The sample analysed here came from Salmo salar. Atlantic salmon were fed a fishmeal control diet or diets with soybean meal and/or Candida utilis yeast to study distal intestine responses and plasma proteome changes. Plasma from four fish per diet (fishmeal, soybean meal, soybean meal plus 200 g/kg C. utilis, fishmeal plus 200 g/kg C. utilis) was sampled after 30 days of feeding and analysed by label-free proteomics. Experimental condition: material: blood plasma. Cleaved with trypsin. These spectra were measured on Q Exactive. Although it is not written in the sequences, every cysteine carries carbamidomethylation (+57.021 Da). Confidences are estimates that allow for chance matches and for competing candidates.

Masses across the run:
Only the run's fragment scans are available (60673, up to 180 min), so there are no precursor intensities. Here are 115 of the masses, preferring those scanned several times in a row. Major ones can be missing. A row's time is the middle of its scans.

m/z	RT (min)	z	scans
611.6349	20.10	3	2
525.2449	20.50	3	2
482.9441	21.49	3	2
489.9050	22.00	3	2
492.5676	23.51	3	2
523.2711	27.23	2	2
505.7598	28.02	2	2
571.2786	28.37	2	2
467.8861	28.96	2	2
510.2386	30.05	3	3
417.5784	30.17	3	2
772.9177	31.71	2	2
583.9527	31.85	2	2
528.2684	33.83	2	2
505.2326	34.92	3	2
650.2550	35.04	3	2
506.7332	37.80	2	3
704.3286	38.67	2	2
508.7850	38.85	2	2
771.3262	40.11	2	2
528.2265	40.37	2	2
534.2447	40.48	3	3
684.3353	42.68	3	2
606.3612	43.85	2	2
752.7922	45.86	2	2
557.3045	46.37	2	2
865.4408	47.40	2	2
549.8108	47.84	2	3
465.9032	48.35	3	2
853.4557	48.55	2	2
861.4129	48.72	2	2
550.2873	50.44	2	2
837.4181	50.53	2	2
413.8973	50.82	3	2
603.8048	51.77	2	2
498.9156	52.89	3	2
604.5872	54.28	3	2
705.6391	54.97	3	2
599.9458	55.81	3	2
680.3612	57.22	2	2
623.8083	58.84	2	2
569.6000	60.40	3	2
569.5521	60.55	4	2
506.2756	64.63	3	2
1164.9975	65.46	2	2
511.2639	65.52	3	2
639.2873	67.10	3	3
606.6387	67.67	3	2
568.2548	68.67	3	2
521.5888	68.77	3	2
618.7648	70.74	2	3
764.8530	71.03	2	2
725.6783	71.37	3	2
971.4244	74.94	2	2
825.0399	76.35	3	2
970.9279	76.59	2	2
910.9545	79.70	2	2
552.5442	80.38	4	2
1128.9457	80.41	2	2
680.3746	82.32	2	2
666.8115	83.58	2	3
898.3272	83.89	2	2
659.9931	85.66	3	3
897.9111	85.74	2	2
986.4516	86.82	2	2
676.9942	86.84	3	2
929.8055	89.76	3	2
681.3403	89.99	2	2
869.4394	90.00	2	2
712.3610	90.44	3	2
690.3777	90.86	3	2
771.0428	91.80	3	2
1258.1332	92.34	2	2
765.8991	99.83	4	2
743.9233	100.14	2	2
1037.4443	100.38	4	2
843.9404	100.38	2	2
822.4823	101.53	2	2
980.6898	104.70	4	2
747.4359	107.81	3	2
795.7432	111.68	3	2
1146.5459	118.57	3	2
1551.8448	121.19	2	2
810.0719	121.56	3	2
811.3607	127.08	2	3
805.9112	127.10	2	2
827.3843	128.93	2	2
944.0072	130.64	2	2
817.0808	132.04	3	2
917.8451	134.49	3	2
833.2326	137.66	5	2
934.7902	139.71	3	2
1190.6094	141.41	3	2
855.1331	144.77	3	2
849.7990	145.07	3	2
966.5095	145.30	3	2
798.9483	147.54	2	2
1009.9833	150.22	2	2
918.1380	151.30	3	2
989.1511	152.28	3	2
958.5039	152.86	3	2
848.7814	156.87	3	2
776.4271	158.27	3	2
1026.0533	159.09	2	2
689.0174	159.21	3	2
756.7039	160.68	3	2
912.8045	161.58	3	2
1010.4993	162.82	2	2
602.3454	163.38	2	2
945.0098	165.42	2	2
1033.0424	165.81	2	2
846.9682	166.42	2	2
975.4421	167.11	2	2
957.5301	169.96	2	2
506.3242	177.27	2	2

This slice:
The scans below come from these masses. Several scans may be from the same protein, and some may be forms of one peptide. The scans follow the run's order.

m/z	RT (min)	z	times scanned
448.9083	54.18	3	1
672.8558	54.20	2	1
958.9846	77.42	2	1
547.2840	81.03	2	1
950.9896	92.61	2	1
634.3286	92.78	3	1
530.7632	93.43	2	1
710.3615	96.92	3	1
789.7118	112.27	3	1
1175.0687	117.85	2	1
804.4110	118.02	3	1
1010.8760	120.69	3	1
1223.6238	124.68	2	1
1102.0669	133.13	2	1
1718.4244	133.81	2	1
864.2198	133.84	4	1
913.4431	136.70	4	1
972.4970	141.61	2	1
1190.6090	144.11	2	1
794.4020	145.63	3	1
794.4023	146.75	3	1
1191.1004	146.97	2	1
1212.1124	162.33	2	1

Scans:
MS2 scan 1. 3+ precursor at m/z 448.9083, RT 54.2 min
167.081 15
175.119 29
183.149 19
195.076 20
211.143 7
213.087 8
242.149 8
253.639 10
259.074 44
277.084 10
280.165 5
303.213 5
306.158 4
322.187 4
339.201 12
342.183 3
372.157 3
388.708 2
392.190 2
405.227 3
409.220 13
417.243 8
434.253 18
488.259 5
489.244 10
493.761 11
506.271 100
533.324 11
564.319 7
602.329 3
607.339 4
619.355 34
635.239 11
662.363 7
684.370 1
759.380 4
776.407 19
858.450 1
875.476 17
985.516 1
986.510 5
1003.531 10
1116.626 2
Sequences that fit:
* MPLQVNEVMKR (confidence 0.99)
Fragment annotation:
y1 175.12
y2 303.21
internal PLQ 339.20
b3 342.18
y6++ 388.71
y10+++ 405.23
y3 434.25
y8-NH3++ 493.76
y4 533.32
y10++ 607.34
y5 662.36
y6-NH3 759.38
y6 776.41
y7-NH3 858.45
y7 875.48
y8-H2O 985.52
y8-NH3 986.51
y8 1003.53
y9 1116.63

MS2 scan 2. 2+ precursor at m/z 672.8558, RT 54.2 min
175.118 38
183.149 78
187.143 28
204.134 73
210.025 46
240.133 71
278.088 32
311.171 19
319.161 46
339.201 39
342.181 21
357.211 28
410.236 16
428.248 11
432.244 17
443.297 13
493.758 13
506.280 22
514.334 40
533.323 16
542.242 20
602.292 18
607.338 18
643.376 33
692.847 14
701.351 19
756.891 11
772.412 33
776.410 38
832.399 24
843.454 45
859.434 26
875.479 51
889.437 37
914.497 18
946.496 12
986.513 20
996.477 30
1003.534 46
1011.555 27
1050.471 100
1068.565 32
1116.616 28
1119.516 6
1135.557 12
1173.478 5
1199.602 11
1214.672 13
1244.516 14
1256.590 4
Same neutral mass as scan 1, in a different charge state and at about the same time. Shared peaks include that scan's b3, y1, y4, y6, y7, y8, y9 and y10++.
Sequences that fit:
* MPLQVNEVMKR (confidence 0.90)
Fragment annotation:
y1 175.12
internal PLQ 339.20
b3 342.18
y8-NH3++ 493.76
y4 533.32
y10++ 607.34
y6 776.41
y7 875.48
y8-NH3 986.51
y8 1003.53
y9 1116.62

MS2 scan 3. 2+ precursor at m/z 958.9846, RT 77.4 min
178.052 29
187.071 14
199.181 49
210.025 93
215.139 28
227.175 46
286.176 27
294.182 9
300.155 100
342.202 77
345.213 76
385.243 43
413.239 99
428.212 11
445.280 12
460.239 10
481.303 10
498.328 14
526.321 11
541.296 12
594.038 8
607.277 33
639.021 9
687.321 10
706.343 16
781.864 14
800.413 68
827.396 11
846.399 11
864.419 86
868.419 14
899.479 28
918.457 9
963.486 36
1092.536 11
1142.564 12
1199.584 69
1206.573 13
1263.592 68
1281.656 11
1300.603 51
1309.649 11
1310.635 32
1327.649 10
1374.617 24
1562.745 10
Sequences that fit:
* ILDALQGNEVGTVM(ox)DPTK (confidence 0.99)
Fragment annotation:
internal DA 187.07
a2 199.18
b2 227.18
internal LDA 300.16
b3 342.20
y3 345.21
a4 385.24
b4 413.24
internal DALQ 428.21
y4 460.24
a5 498.33
b5 526.32
y5 607.28
y13-H2O++ 687.32
y6 706.34
y8-CH4SO 800.41
y8-H2O 846.40
y8 864.42
y9-CH4SO 899.48
y9 963.49
y10 1092.54
y11-CH4SO 1142.56
y12-CH4SO 1199.58
y11 1206.57
y12 1263.59
y13-CH4SO 1327.65
y13-NH3 1374.62

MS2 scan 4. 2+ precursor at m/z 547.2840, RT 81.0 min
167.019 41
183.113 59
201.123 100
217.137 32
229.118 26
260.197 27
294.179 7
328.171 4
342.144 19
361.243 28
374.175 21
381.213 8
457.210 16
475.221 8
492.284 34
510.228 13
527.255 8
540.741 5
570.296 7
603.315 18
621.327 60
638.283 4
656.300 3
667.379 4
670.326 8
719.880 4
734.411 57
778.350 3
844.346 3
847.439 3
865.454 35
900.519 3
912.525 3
Sequences that fit:
* EVMLEMTLK (confidence 0.99)
Fragment annotation:
a2 201.12
b2 229.12
y2 260.20
b3-H2O 342.14
y3 361.24
internal MLE 374.18
internal LEMT 475.22
y4 492.28
y5-H2O 603.32
y5 621.33
y6 734.41
y7-H2O 847.44
y7 865.45

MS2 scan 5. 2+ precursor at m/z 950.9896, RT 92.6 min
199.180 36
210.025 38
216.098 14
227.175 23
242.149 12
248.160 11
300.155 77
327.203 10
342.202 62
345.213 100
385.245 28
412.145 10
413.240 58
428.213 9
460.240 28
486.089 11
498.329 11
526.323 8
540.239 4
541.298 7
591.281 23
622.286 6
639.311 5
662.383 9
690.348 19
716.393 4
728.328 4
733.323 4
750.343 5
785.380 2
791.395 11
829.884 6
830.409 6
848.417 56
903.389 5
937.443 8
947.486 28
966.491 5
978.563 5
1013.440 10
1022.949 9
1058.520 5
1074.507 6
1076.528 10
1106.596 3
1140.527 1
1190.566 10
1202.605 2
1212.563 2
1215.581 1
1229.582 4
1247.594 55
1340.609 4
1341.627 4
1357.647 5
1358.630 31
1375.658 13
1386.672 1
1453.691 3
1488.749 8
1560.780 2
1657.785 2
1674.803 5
Compared with scan 3, this peptide measures about 15.99 Da lighter. Shared peaks include scan 3's b2, b3, b4, b5, y3 and y4. Moved by the same mass: scan 3's y5 to 591.28, y6 to 690.35, y8 to 848.42, y9 to 947.49, y10 to 1076.53.
Sequences that fit:
* ILDALQGNEVGTVMDPTK (confidence 0.99)
Fragment annotation:
a2 199.18
b2 227.18
internal LQ 242.15
y2 248.16
internal LDA 300.16
y3-H2O 327.20
b3 342.20
y3 345.21
a4 385.25
b4 413.24
internal DALQ 428.21
y4 460.24
a5 498.33
b5 526.32
y5 591.28
y6 690.35
y7 791.40
y8-H2O 830.41
y8 848.42
y9 947.49
y10-H2O 1058.52
y10 1076.53
y11 1190.57
y12-H2O 1229.58
y12 1247.59
y13-H2O 1357.65
y13-NH3 1358.63
y13 1375.66
y16-NH3 1657.79
y16 1674.80

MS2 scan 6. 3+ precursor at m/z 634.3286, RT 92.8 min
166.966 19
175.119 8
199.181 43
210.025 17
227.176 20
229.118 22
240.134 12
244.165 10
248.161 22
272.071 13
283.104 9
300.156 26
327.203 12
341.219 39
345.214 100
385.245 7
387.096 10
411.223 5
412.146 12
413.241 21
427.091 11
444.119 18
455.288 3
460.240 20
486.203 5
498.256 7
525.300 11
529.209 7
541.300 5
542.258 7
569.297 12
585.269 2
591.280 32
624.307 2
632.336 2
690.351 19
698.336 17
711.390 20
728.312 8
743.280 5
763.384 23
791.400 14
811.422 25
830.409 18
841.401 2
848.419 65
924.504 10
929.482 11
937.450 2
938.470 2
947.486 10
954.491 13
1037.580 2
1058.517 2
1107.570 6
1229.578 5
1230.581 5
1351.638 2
The same neutral mass as scan 5, at another charge and at about the same time. Shared peaks include scan 5's y2, y3, y4, y5, y6, y7, y8 and y9.
Sequences that fit:
* ILDALQGNEVGTVMDPTK (confidence 0.99)
Fragment annotation:
a2 199.18
b2 227.18
internal LD 229.12
y2 248.16
internal LDA 300.16
y3-H2O 327.20
y3 345.21
a4 385.25
b4 413.24
y4 460.24
y5 591.28
y12++ 624.31
y6 690.35
y7 791.40
y8-H2O 830.41
y8 848.42
y9-H2O 929.48
y9 947.49
b9 954.49
y10-H2O 1058.52
y12-H2O 1229.58
y12-H2O isotope 1230.58

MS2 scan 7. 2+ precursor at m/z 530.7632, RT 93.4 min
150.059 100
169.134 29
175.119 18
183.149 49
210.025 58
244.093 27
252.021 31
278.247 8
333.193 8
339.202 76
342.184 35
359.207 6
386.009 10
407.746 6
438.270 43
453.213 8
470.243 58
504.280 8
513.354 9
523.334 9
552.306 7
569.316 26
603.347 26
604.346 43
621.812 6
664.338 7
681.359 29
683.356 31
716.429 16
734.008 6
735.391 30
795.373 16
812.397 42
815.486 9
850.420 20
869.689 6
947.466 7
Sequences that fit:
* MPLQVNEVM (confidence 0.99)
Fragment annotation:
y1 150.06
internal PLQ 339.20
b3 342.18
internal PLQV 438.27
b4-NH3 453.21
b4 470.24
b5 569.32
internal PLQVNE 681.36
b6 683.36
b7-NH3 795.37
b7 812.40

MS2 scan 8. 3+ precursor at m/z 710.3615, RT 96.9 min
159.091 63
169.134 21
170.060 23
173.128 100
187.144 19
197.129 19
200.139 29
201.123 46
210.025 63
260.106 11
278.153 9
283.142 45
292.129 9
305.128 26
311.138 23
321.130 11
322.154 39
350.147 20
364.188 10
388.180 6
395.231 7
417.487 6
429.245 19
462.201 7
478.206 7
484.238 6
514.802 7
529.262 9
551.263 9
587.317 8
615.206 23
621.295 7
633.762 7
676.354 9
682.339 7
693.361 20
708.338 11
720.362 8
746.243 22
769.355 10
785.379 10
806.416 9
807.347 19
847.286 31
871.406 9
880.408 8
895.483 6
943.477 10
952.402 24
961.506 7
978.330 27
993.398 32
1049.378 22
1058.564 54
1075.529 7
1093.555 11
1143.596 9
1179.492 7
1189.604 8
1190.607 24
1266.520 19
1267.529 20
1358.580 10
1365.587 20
Sequences that fit:
* TVYFVSDKMPLQVN(deam)EVMK (confidence 0.85)
Fragment annotation:
a2 173.13
b2 201.12
y2 278.15
b3 364.19
internal SDKM 462.20
y5 621.30
internal PLQVN(deam)E 682.34
y6 720.36
y8 961.51
y9 1058.56
y10 1189.60

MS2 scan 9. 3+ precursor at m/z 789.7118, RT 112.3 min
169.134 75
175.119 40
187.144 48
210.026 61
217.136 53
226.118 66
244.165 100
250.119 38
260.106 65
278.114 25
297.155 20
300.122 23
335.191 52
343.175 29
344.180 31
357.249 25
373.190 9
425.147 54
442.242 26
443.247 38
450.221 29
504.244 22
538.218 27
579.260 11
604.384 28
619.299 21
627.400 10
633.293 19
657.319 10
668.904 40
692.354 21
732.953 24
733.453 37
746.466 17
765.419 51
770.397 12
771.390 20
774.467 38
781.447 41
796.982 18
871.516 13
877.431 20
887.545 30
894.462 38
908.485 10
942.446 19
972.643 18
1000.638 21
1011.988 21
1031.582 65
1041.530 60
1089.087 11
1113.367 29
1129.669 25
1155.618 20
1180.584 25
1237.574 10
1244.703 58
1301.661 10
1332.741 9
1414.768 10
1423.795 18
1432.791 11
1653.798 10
Sequences that fit:
* NYM(ox)IGSVQGNMLFEGTSYLPK via the M+2 peak (confidence 0.75)
* NYMIGSVQGNM(ox)LFEGTSYLPK via the M+2 peak (confidence 0.15)
Fragment annotation under the best match:
y2 244.17
a2 250.12
b2-H2O 260.11
b2 278.11
y3 357.25
b3 425.15
y7 765.42
y8-NH3 877.43
y8 894.46
y9 1041.53

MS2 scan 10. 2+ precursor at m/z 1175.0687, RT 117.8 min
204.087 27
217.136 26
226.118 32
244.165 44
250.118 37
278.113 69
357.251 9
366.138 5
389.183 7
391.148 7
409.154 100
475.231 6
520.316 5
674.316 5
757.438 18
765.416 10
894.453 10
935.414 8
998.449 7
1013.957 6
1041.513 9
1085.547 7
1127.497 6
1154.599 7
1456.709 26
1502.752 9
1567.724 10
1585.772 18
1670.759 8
Sequences that fit:
* NYMIGSVQGNMLFEGTSYLPK (confidence 0.99)
Fragment annotation:
y2 244.17
a2 250.12
b2 278.11
y3 357.25
internal MIGS 389.18
b3-H2O 391.15
b3 409.15
y4 520.32
y7 765.42
y8 894.45
y9 1041.51
y10 1154.60
y13 1456.71
y14-NH3 1567.72

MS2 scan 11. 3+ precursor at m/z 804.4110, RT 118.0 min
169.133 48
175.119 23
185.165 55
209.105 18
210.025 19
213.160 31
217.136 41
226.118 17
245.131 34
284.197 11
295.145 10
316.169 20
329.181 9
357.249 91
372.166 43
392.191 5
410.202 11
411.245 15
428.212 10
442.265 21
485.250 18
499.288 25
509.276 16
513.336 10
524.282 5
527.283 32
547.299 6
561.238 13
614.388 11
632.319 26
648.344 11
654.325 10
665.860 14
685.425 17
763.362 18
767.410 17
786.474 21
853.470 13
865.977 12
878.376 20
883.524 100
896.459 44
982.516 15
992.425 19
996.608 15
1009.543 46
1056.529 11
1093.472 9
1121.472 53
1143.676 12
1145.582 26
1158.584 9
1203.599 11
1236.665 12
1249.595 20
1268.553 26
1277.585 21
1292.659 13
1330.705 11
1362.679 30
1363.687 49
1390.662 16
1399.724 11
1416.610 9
Sequences that fit:
* AHYIFMDNEFFLPTATGVPLK (confidence 0.99)
Fragment annotation:
b2 209.11
internal ATGV 329.18
y3 357.25
b3 372.17
internal PTATG 428.21
y9++ 442.27
b4 485.25
y5 513.34
internal PTATGV 527.28
b9++ 561.24
y6 614.39
b5 632.32
y7 685.43
b6 763.36
y14++ 767.41
y8 786.47
b7 878.38
y9 883.52
b8 992.43
y10 996.61
a9 1093.47
b9 1121.47
y11 1143.68
b10 1268.55

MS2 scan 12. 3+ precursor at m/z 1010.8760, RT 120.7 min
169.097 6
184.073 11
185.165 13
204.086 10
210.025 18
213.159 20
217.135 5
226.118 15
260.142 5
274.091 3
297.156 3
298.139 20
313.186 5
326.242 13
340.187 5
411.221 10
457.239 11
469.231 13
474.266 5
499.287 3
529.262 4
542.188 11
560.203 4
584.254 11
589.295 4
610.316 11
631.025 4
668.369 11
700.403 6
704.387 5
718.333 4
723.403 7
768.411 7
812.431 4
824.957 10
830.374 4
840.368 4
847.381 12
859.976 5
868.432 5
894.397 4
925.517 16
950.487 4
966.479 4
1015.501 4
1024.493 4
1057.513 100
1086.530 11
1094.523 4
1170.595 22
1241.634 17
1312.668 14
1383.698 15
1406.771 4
Sequences that fit:
* LVLMKDPQPAELAQLAAALPIEEDQQAK (confidence 0.99)
Fragment annotation:
internal PA 169.10
a2 185.17
b2 213.16
internal PQ 226.12
internal MK 260.14
internal QPA 297.16
internal PAE 298.14
internal LAQ 313.19
b3 326.24
internal PIE 340.19
internal PAEL 411.22
y4-NH3 457.24
internal PIEE 469.23
y4 474.27
y9++ 529.26
internal PIEED 584.25
y5 589.30
internal PAELAQ 610.32
b12++ 668.37
b6 700.40
y6 718.33
y7 847.38
b16++ 859.98
b8 925.52
y9 1057.51
y10 1170.60
y11 1241.63
y12 1312.67
y13 1383.70
b13 1406.77

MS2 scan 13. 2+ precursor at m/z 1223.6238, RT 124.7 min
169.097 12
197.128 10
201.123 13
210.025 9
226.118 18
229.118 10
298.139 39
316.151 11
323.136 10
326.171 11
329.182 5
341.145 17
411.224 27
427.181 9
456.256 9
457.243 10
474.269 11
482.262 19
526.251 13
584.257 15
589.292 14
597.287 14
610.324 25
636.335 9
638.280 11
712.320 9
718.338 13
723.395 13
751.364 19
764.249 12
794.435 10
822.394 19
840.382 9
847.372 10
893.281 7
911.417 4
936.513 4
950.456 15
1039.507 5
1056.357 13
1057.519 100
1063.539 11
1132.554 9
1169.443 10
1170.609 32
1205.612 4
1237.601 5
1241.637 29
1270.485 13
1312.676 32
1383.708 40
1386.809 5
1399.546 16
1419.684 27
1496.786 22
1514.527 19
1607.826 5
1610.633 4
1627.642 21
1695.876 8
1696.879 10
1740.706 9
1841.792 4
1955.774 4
Relative to scan 12, this peptide measures about 584.37 Da lighter. Recurring here: scan 12's y5, y6, y7, y9, y10, y11, y12 and y13. Shifted by that mass: that scan's b8 to 341.15 (b3 here), b13 to 822.39 (b8 here).
Sequences that fit:
* DPQPAELAQLAAALPIEEDQQAK (confidence 0.99)
Fragment annotation:
internal PA 169.10
y2-NH3 201.12
internal PQ 226.12
internal PAE 298.14
b3-H2O 323.14
y3-NH3 329.18
b3 341.15
internal PAEL 411.22
y4-H2O 456.26
y4-NH3 457.24
y4 474.27
internal PAELA 482.26
internal PIEED 584.26
y5 589.29
internal PQPAEL 636.34
b6 638.28
y6 718.34
b7 751.36
b8 822.39
y7 847.37
b9 950.46
y9-H2O 1039.51
y9 1057.52
b10 1063.54
y10 1170.61
b12 1205.61
y11 1241.64
y12 1312.68
y13 1383.71
y14 1496.79
y15-NH3 1607.83
y16 1695.88
y16 isotope 1696.88

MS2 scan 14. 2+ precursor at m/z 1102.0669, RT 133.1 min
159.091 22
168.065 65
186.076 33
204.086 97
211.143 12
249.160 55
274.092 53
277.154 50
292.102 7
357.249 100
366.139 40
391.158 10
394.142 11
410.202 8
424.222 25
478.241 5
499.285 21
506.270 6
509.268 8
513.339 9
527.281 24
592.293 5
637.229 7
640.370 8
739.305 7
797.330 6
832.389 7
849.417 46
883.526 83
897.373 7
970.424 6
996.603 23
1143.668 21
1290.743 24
Relative to scan 11, this peptide measures about 208.09 Da lighter. The peaks in common include scan 11's y3, y5, y9, y10 and y11. Moved by the same mass: scan 11's b4 to 277.15 (b2 here), b5 to 424.22 (b3 here).
Sequences that fit:
* YIFMDNEFFLPTATGVPLK (confidence 0.90)
Fragment annotation:
internal LP 211.14
a2 249.16
b2 277.15
y3 357.25
internal NEF 391.16
internal FMD 394.14
b3 424.22
y5 513.34
internal PTATGV 527.28
y9 883.53
y10 996.60
y11 1143.67
y12 1290.74

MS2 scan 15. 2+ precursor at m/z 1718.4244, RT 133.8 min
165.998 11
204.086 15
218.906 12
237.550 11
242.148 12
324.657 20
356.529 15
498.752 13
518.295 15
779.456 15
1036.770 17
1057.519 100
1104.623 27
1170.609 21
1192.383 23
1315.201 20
Sequences that fit:
* VAAYLVLMKDPQPAELAQLAAALPIEEDQQAK via the M+1 peak (confidence 0.60)
Fragment annotation:
b3 242.15
b5 518.30
y9 1057.52
b10 1104.62
y10 1170.61

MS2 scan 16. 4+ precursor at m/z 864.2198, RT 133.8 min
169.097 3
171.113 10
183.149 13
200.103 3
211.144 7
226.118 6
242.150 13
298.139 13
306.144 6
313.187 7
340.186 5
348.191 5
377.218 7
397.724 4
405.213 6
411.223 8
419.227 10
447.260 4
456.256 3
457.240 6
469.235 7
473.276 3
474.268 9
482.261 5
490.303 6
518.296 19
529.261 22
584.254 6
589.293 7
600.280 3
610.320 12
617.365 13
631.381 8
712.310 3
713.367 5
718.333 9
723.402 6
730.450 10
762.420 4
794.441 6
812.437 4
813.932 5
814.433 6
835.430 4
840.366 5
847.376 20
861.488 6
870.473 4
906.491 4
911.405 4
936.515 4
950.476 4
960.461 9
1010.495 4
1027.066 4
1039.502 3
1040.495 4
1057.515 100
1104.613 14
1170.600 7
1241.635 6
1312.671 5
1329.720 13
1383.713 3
Sequences that fit:
* VAAYLVLMKDPQP(ox)AELAQLAAALPIEEDQQAK via the M+3 peak (confidence 0.85)
Fragment annotation:
b2 171.11
internal LP-CO 183.15
internal AQ 200.10
internal LP 211.14
internal PQ 226.12
b3 242.15
internal AAY 306.14
internal LAQ 313.19
internal PIE 340.19
internal AYL 348.19
a4 377.22
b4 405.21
internal AAYL 419.23
internal AYLV 447.26
y4-H2O 456.26
y4-NH3 457.24
y4 474.27
a5 490.30
b5 518.30
y9++ 529.26
internal PIEED 584.25
y5 589.29
b6 617.37
internal PIEEDQ 712.31
y6 718.33
b7 730.45
y7 847.38
b8 861.49
y8 960.46
y9-H2O 1039.50
y9-NH3 1040.50
y9 1057.52
b10 1104.61
y10 1170.60
y11 1241.64
y12 1312.67
b12 1329.72
y13 1383.71

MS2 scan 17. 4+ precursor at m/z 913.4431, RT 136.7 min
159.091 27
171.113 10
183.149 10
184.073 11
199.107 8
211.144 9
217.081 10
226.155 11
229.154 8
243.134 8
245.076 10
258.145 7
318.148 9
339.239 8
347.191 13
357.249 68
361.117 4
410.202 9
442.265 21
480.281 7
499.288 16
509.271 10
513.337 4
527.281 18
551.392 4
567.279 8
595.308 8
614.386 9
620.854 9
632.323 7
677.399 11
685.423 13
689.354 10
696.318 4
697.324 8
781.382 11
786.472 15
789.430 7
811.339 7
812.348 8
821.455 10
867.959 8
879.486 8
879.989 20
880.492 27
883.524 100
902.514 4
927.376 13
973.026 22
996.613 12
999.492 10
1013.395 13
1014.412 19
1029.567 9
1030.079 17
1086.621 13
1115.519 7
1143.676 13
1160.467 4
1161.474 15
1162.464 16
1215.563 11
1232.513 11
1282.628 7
Sequences that fit:
* GLM(ox)TNTDNEVFAHYIFMDNEFFLPTATGVPLK via the M+2 peak (confidence 0.75)
* GLMTNTDNEVFAHYIFM(ox)DNEFFLPTATGVPLK via the M+2 peak (confidence 0.05)
Fragment annotation under the best match:
b2 171.11
internal TGV 258.15
b3 318.15
y3-H2O 339.24
y3 357.25
internal MDN 361.12
y9++ 442.27
y5 513.34
internal PTATGV 527.28
y6 614.39
y7 685.42
y8 786.47
y9 883.52
y10 996.61
y11 1143.68

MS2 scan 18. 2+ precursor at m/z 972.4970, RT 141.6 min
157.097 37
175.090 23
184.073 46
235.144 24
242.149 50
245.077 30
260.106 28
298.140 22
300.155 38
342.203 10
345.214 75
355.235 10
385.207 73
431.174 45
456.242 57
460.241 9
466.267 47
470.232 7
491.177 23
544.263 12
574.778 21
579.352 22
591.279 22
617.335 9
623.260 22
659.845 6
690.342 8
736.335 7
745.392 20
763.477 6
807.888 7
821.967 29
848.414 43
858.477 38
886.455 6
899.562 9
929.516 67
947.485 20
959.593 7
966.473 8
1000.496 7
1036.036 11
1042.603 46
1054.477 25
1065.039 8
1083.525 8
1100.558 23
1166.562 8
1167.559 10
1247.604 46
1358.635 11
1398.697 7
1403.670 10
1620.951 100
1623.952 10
Compared with scan 5, this peptide measures about 43.01 Da heavier. The peaks in common include that scan's y3, y4, y5, y6, y8, y9 and y12. Shifted by that mass: scan 5's b3 to 385.21.
Sequences that fit:
* (carb)-ILDALQGNEVGTVMDPTK (confidence 0.90)
Fragment annotation:
b1 157.10
internal LDA 300.16
y3 345.21
b3 385.21
b4 456.24
y4 460.24
y5 591.28
y6 690.34
y8 848.41
y9 947.49
y12 1247.60
y13-NH3 1358.64

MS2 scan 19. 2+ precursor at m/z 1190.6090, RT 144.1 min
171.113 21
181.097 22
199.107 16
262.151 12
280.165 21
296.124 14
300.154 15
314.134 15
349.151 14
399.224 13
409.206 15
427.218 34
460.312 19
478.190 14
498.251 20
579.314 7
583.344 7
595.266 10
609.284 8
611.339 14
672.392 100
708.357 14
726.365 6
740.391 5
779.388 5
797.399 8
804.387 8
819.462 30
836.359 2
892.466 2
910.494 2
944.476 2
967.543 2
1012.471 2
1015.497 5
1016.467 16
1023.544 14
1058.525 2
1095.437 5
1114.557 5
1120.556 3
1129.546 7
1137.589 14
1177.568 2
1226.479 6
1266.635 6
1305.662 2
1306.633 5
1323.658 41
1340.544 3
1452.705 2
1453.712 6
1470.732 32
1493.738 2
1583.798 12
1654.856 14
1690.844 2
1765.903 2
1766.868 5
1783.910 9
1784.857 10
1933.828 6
Sequences that fit:
* GLEPTVEALFGENGFFPDTVLK (confidence 0.99)
Fragment annotation:
b2 171.11
internal PT-H2O 181.10
internal PT 199.11
internal PDT-H2O 296.12
b3 300.15
internal PDT 314.13
internal EPTV 427.22
y4 460.31
b5 498.25
b6-H2O 579.31
internal PTVEAL 611.34
y6 672.39
b7-H2O 708.36
b7 726.37
b8-H2O 779.39
b8 797.40
y7 819.46
y16++ 892.47
b9 910.49
y9 1023.54
b11 1114.56
y10-NH3 1120.56
y10 1137.59
y11 1266.64
y12-H2O 1305.66
y12-NH3 1306.63
y12 1323.66
y13-H2O 1452.71
y13-NH3 1453.71
y13 1470.73
y14 1583.80
y15 1654.86
b16-H2O 1690.84
y16-H2O 1765.90
y16-NH3 1766.87
y16 1783.91

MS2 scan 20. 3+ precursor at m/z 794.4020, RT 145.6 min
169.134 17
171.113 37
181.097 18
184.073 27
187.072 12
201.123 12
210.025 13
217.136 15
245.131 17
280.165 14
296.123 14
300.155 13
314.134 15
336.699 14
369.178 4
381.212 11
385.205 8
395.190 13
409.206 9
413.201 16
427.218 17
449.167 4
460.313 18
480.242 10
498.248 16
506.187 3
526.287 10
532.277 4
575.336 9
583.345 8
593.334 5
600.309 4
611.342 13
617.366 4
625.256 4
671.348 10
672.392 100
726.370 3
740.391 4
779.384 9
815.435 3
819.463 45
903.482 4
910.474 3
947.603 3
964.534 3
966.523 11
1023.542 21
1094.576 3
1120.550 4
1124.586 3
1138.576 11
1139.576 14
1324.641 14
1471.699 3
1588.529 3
Compared with scan 19, the neutral mass is about 0.98 Da heavier. Shared peaks include scan 19's b3, b5, b7, b9, y4, y6, y7 and y9. Shifted by that mass: scan 19's y10 to 1138.58, y12 to 1324.64, y13 to 1471.70.
Sequences that fit:
* GLEPTVEALFGEN(deam)GFFPDTVLK (confidence 0.99)
Fragment annotation:
b2 171.11
internal GE 187.07
internal TV 201.12
internal PDT-H2O 296.12
b3 300.16
internal PDT 314.13
y6++ 336.70
internal PDTV 413.20
internal EPTV 427.22
internal FGEN(deam) 449.17
y4 460.31
b5-H2O 480.24
b5 498.25
internal PDTVL 526.29
y5 575.34
internal PTVEAL 611.34
y6 672.39
b7 726.37
b8-H2O 779.38
y7 819.46
b9 910.47
y8 966.52
y9 1023.54
y10-H2O 1120.55
y10 1138.58
y10 isotope 1139.58
y12 1324.64
y13 1471.70

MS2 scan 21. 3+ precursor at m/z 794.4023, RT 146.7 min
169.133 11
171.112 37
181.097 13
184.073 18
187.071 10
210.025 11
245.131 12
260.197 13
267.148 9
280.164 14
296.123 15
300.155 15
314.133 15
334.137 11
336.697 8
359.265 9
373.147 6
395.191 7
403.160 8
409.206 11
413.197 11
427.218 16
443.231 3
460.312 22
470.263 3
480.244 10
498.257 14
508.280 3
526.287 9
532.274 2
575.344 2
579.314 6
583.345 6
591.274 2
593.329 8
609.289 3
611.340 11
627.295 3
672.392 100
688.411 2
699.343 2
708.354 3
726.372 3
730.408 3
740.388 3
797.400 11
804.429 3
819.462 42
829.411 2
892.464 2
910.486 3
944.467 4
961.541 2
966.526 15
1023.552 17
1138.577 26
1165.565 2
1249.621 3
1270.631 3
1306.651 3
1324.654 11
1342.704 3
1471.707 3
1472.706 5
Same precursor as scan 20. Shared peaks include scan 20's y6, y6++, y7, y8, y9, y10, y12 and y13.
Sequences that fit:
* GLEPTVEALFGEN(deam)GFFPDTVLK (confidence 0.99)
Fragment annotation:
b2 171.11
internal GE 187.07
y2 260.20
internal PDT-H2O 296.12
b3 300.16
internal PDT 314.13
internal FGE 334.14
y6++ 336.70
y3 359.27
internal EPTV 427.22
y4 460.31
a5 470.26
b5-H2O 480.24
b5 498.26
internal PDTVL 526.29
y5 575.34
b6-H2O 579.31
internal PTVEAL 611.34
y6 672.39
b7-H2O 708.35
b7 726.37
b8 797.40
y7 819.46
b9 910.49
y8 966.53
y9 1023.55
y10 1138.58
y11-H2O 1249.62
y12 1324.65
y13 1471.71
y13 isotope 1472.71

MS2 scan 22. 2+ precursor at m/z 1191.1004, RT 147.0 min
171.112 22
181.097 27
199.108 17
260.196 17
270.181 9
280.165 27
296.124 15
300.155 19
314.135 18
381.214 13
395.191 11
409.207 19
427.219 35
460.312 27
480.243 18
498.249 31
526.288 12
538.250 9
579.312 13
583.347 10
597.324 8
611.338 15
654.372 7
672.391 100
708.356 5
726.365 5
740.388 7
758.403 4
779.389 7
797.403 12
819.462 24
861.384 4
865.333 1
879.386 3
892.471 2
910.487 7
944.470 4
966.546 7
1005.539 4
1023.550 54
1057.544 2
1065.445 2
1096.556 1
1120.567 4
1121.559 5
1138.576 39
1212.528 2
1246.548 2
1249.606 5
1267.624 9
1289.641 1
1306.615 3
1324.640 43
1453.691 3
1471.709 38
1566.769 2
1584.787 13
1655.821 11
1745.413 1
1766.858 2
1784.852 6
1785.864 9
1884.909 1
Same neutral mass as scan 21, at another charge and at about the same time. Recurring here: scan 21's y2, y4, y6, y7, y9, y10, y12 and y13.
Sequences that fit:
* GLEPTVEALFGEN(deam)GFFPDTVLK (confidence 0.99)
Fragment annotation:
b2 171.11
internal PT-H2O 181.10
internal PT 199.11
y2 260.20
internal PDT-H2O 296.12
b3 300.16
internal PDT 314.14
internal EPTV 427.22
y4 460.31
b5-H2O 480.24
internal PDTVL 526.29
b6-H2O 579.31
b6 597.32
internal PTVEAL 611.34
y6 672.39
b7-H2O 708.36
b7 726.37
b8-H2O 779.39
b8 797.40
y7 819.46
b9-H2O 892.47
b9 910.49
y9-H2O 1005.54
y9 1023.55
b11-H2O 1096.56
y10-H2O 1120.57
y10-NH3 1121.56
y10 1138.58
y11-H2O 1249.61
y11 1267.62
y12 1324.64
y13-H2O 1453.69
y13 1471.71
y14-H2O 1566.77
y14 1584.79
y15 1655.82
y16-H2O 1766.86

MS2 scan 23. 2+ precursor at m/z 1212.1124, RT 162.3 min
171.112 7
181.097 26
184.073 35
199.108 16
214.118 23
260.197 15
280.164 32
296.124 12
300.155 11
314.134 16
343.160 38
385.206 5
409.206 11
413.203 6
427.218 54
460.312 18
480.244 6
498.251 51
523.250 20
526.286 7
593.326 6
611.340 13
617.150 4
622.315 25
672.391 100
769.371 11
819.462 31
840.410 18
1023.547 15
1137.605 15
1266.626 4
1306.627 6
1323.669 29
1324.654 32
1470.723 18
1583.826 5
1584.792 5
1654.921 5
Compared with scan 19, this peptide measures about 43.01 Da heavier. Recurring here: scan 19's y4, y6, y7, y9, y11, y12 and y13. Shifted by that mass: scan 19's b2 to 214.12, b3 to 343.16, b7 to 769.37, b8 to 840.41.
Sequences that fit:
* (carb)-GLEPTVEALFGENGFFPDTVLK (confidence 0.85)
Fragment annotation:
internal PT-CO 171.11
internal PT-H2O 181.10
internal PT 199.11
b2 214.12
y2 260.20
internal PDT-H2O 296.12
internal VEA 300.16
internal PDT 314.13
b3 343.16
internal PDTV 413.20
internal EPTV 427.22
y4 460.31
b5-H2O 523.25
internal PDTVL 526.29
internal PTVEAL 611.34
b6-H2O 622.32
y6 672.39
b7 769.37
y7 819.46
b8 840.41
y9 1023.55
y11 1266.63
y12-NH3 1306.63
y12 1323.67
y13 1470.72

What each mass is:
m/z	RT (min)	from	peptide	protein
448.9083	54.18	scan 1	MPLQVNEVMKR	apobb.1
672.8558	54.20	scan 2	MPLQVNEVMKR	apobb.1
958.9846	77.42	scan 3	ILDALQGNEVGTVM(ox)DPTK	apobb.1
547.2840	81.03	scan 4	EVMLEMTLK	apobb.1
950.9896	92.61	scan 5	ILDALQGNEVGTVMDPTK	apobb.1
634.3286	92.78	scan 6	ILDALQGNEVGTVMDPTK	apobb.1
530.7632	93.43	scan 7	MPLQVNEVM	apobb.1
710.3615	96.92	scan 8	TVYFVSDKMPLQVN(deam)EVMK	apobb.1
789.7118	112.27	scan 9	NYM(ox)IGSVQGNMLFEGTSYLPK via the M+2 peak (site uncertain)	apobb.1
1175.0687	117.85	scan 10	NYMIGSVQGNMLFEGTSYLPK	apobb.1
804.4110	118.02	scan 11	AHYIFMDNEFFLPTATGVPLK	apobb.1
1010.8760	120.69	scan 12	LVLMKDPQPAELAQLAAALPIEEDQQAK	apobb.1
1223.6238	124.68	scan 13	DPQPAELAQLAAALPIEEDQQAK	apobb.1
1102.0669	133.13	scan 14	YIFMDNEFFLPTATGVPLK	apobb.1
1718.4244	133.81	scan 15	VAAYLVLMKDPQPAELAQLAAALPIEEDQQAK via the M+1 peak (uncertain)	apobb.1, if the peptide is right
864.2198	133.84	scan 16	VAAYLVLMKDPQP(ox)AELAQLAAALPIEEDQQAK via the M+3 peak	apobb.1
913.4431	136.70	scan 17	GLM(ox)TNTDNEVFAHYIFMDNEFFLPTATGVPLK via the M+2 peak (uncertain)	apobb.1, if the peptide is right
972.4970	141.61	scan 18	(carb)-ILDALQGNEVGTVMDPTK	apobb.1
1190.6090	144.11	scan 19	GLEPTVEALFGENGFFPDTVLK	apobb.1
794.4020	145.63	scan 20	GLEPTVEALFGEN(deam)GFFPDTVLK	apobb.1
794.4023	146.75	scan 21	GLEPTVEALFGEN(deam)GFFPDTVLK	apobb.1
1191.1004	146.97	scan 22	GLEPTVEALFGEN(deam)GFFPDTVLK	apobb.1
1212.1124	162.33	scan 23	(carb)-GLEPTVEALFGENGFFPDTVLK	apobb.1

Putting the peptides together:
- Scans 1, 2, 3, 4, 5, 6, 7, 8, 9, 10, 11, 12, 13, 14, 16, 18, 19, 20, 21, 22 and 23: 12 peptides of Apolipoprotein B-100 isoform X1 (apobb.1, A0A1S3M8X5). These scans cover residues 544-575, 600-617, 621-650, 667-707 and 803-823 of its 3630 residues. Scans 15 and 17 may belong here too.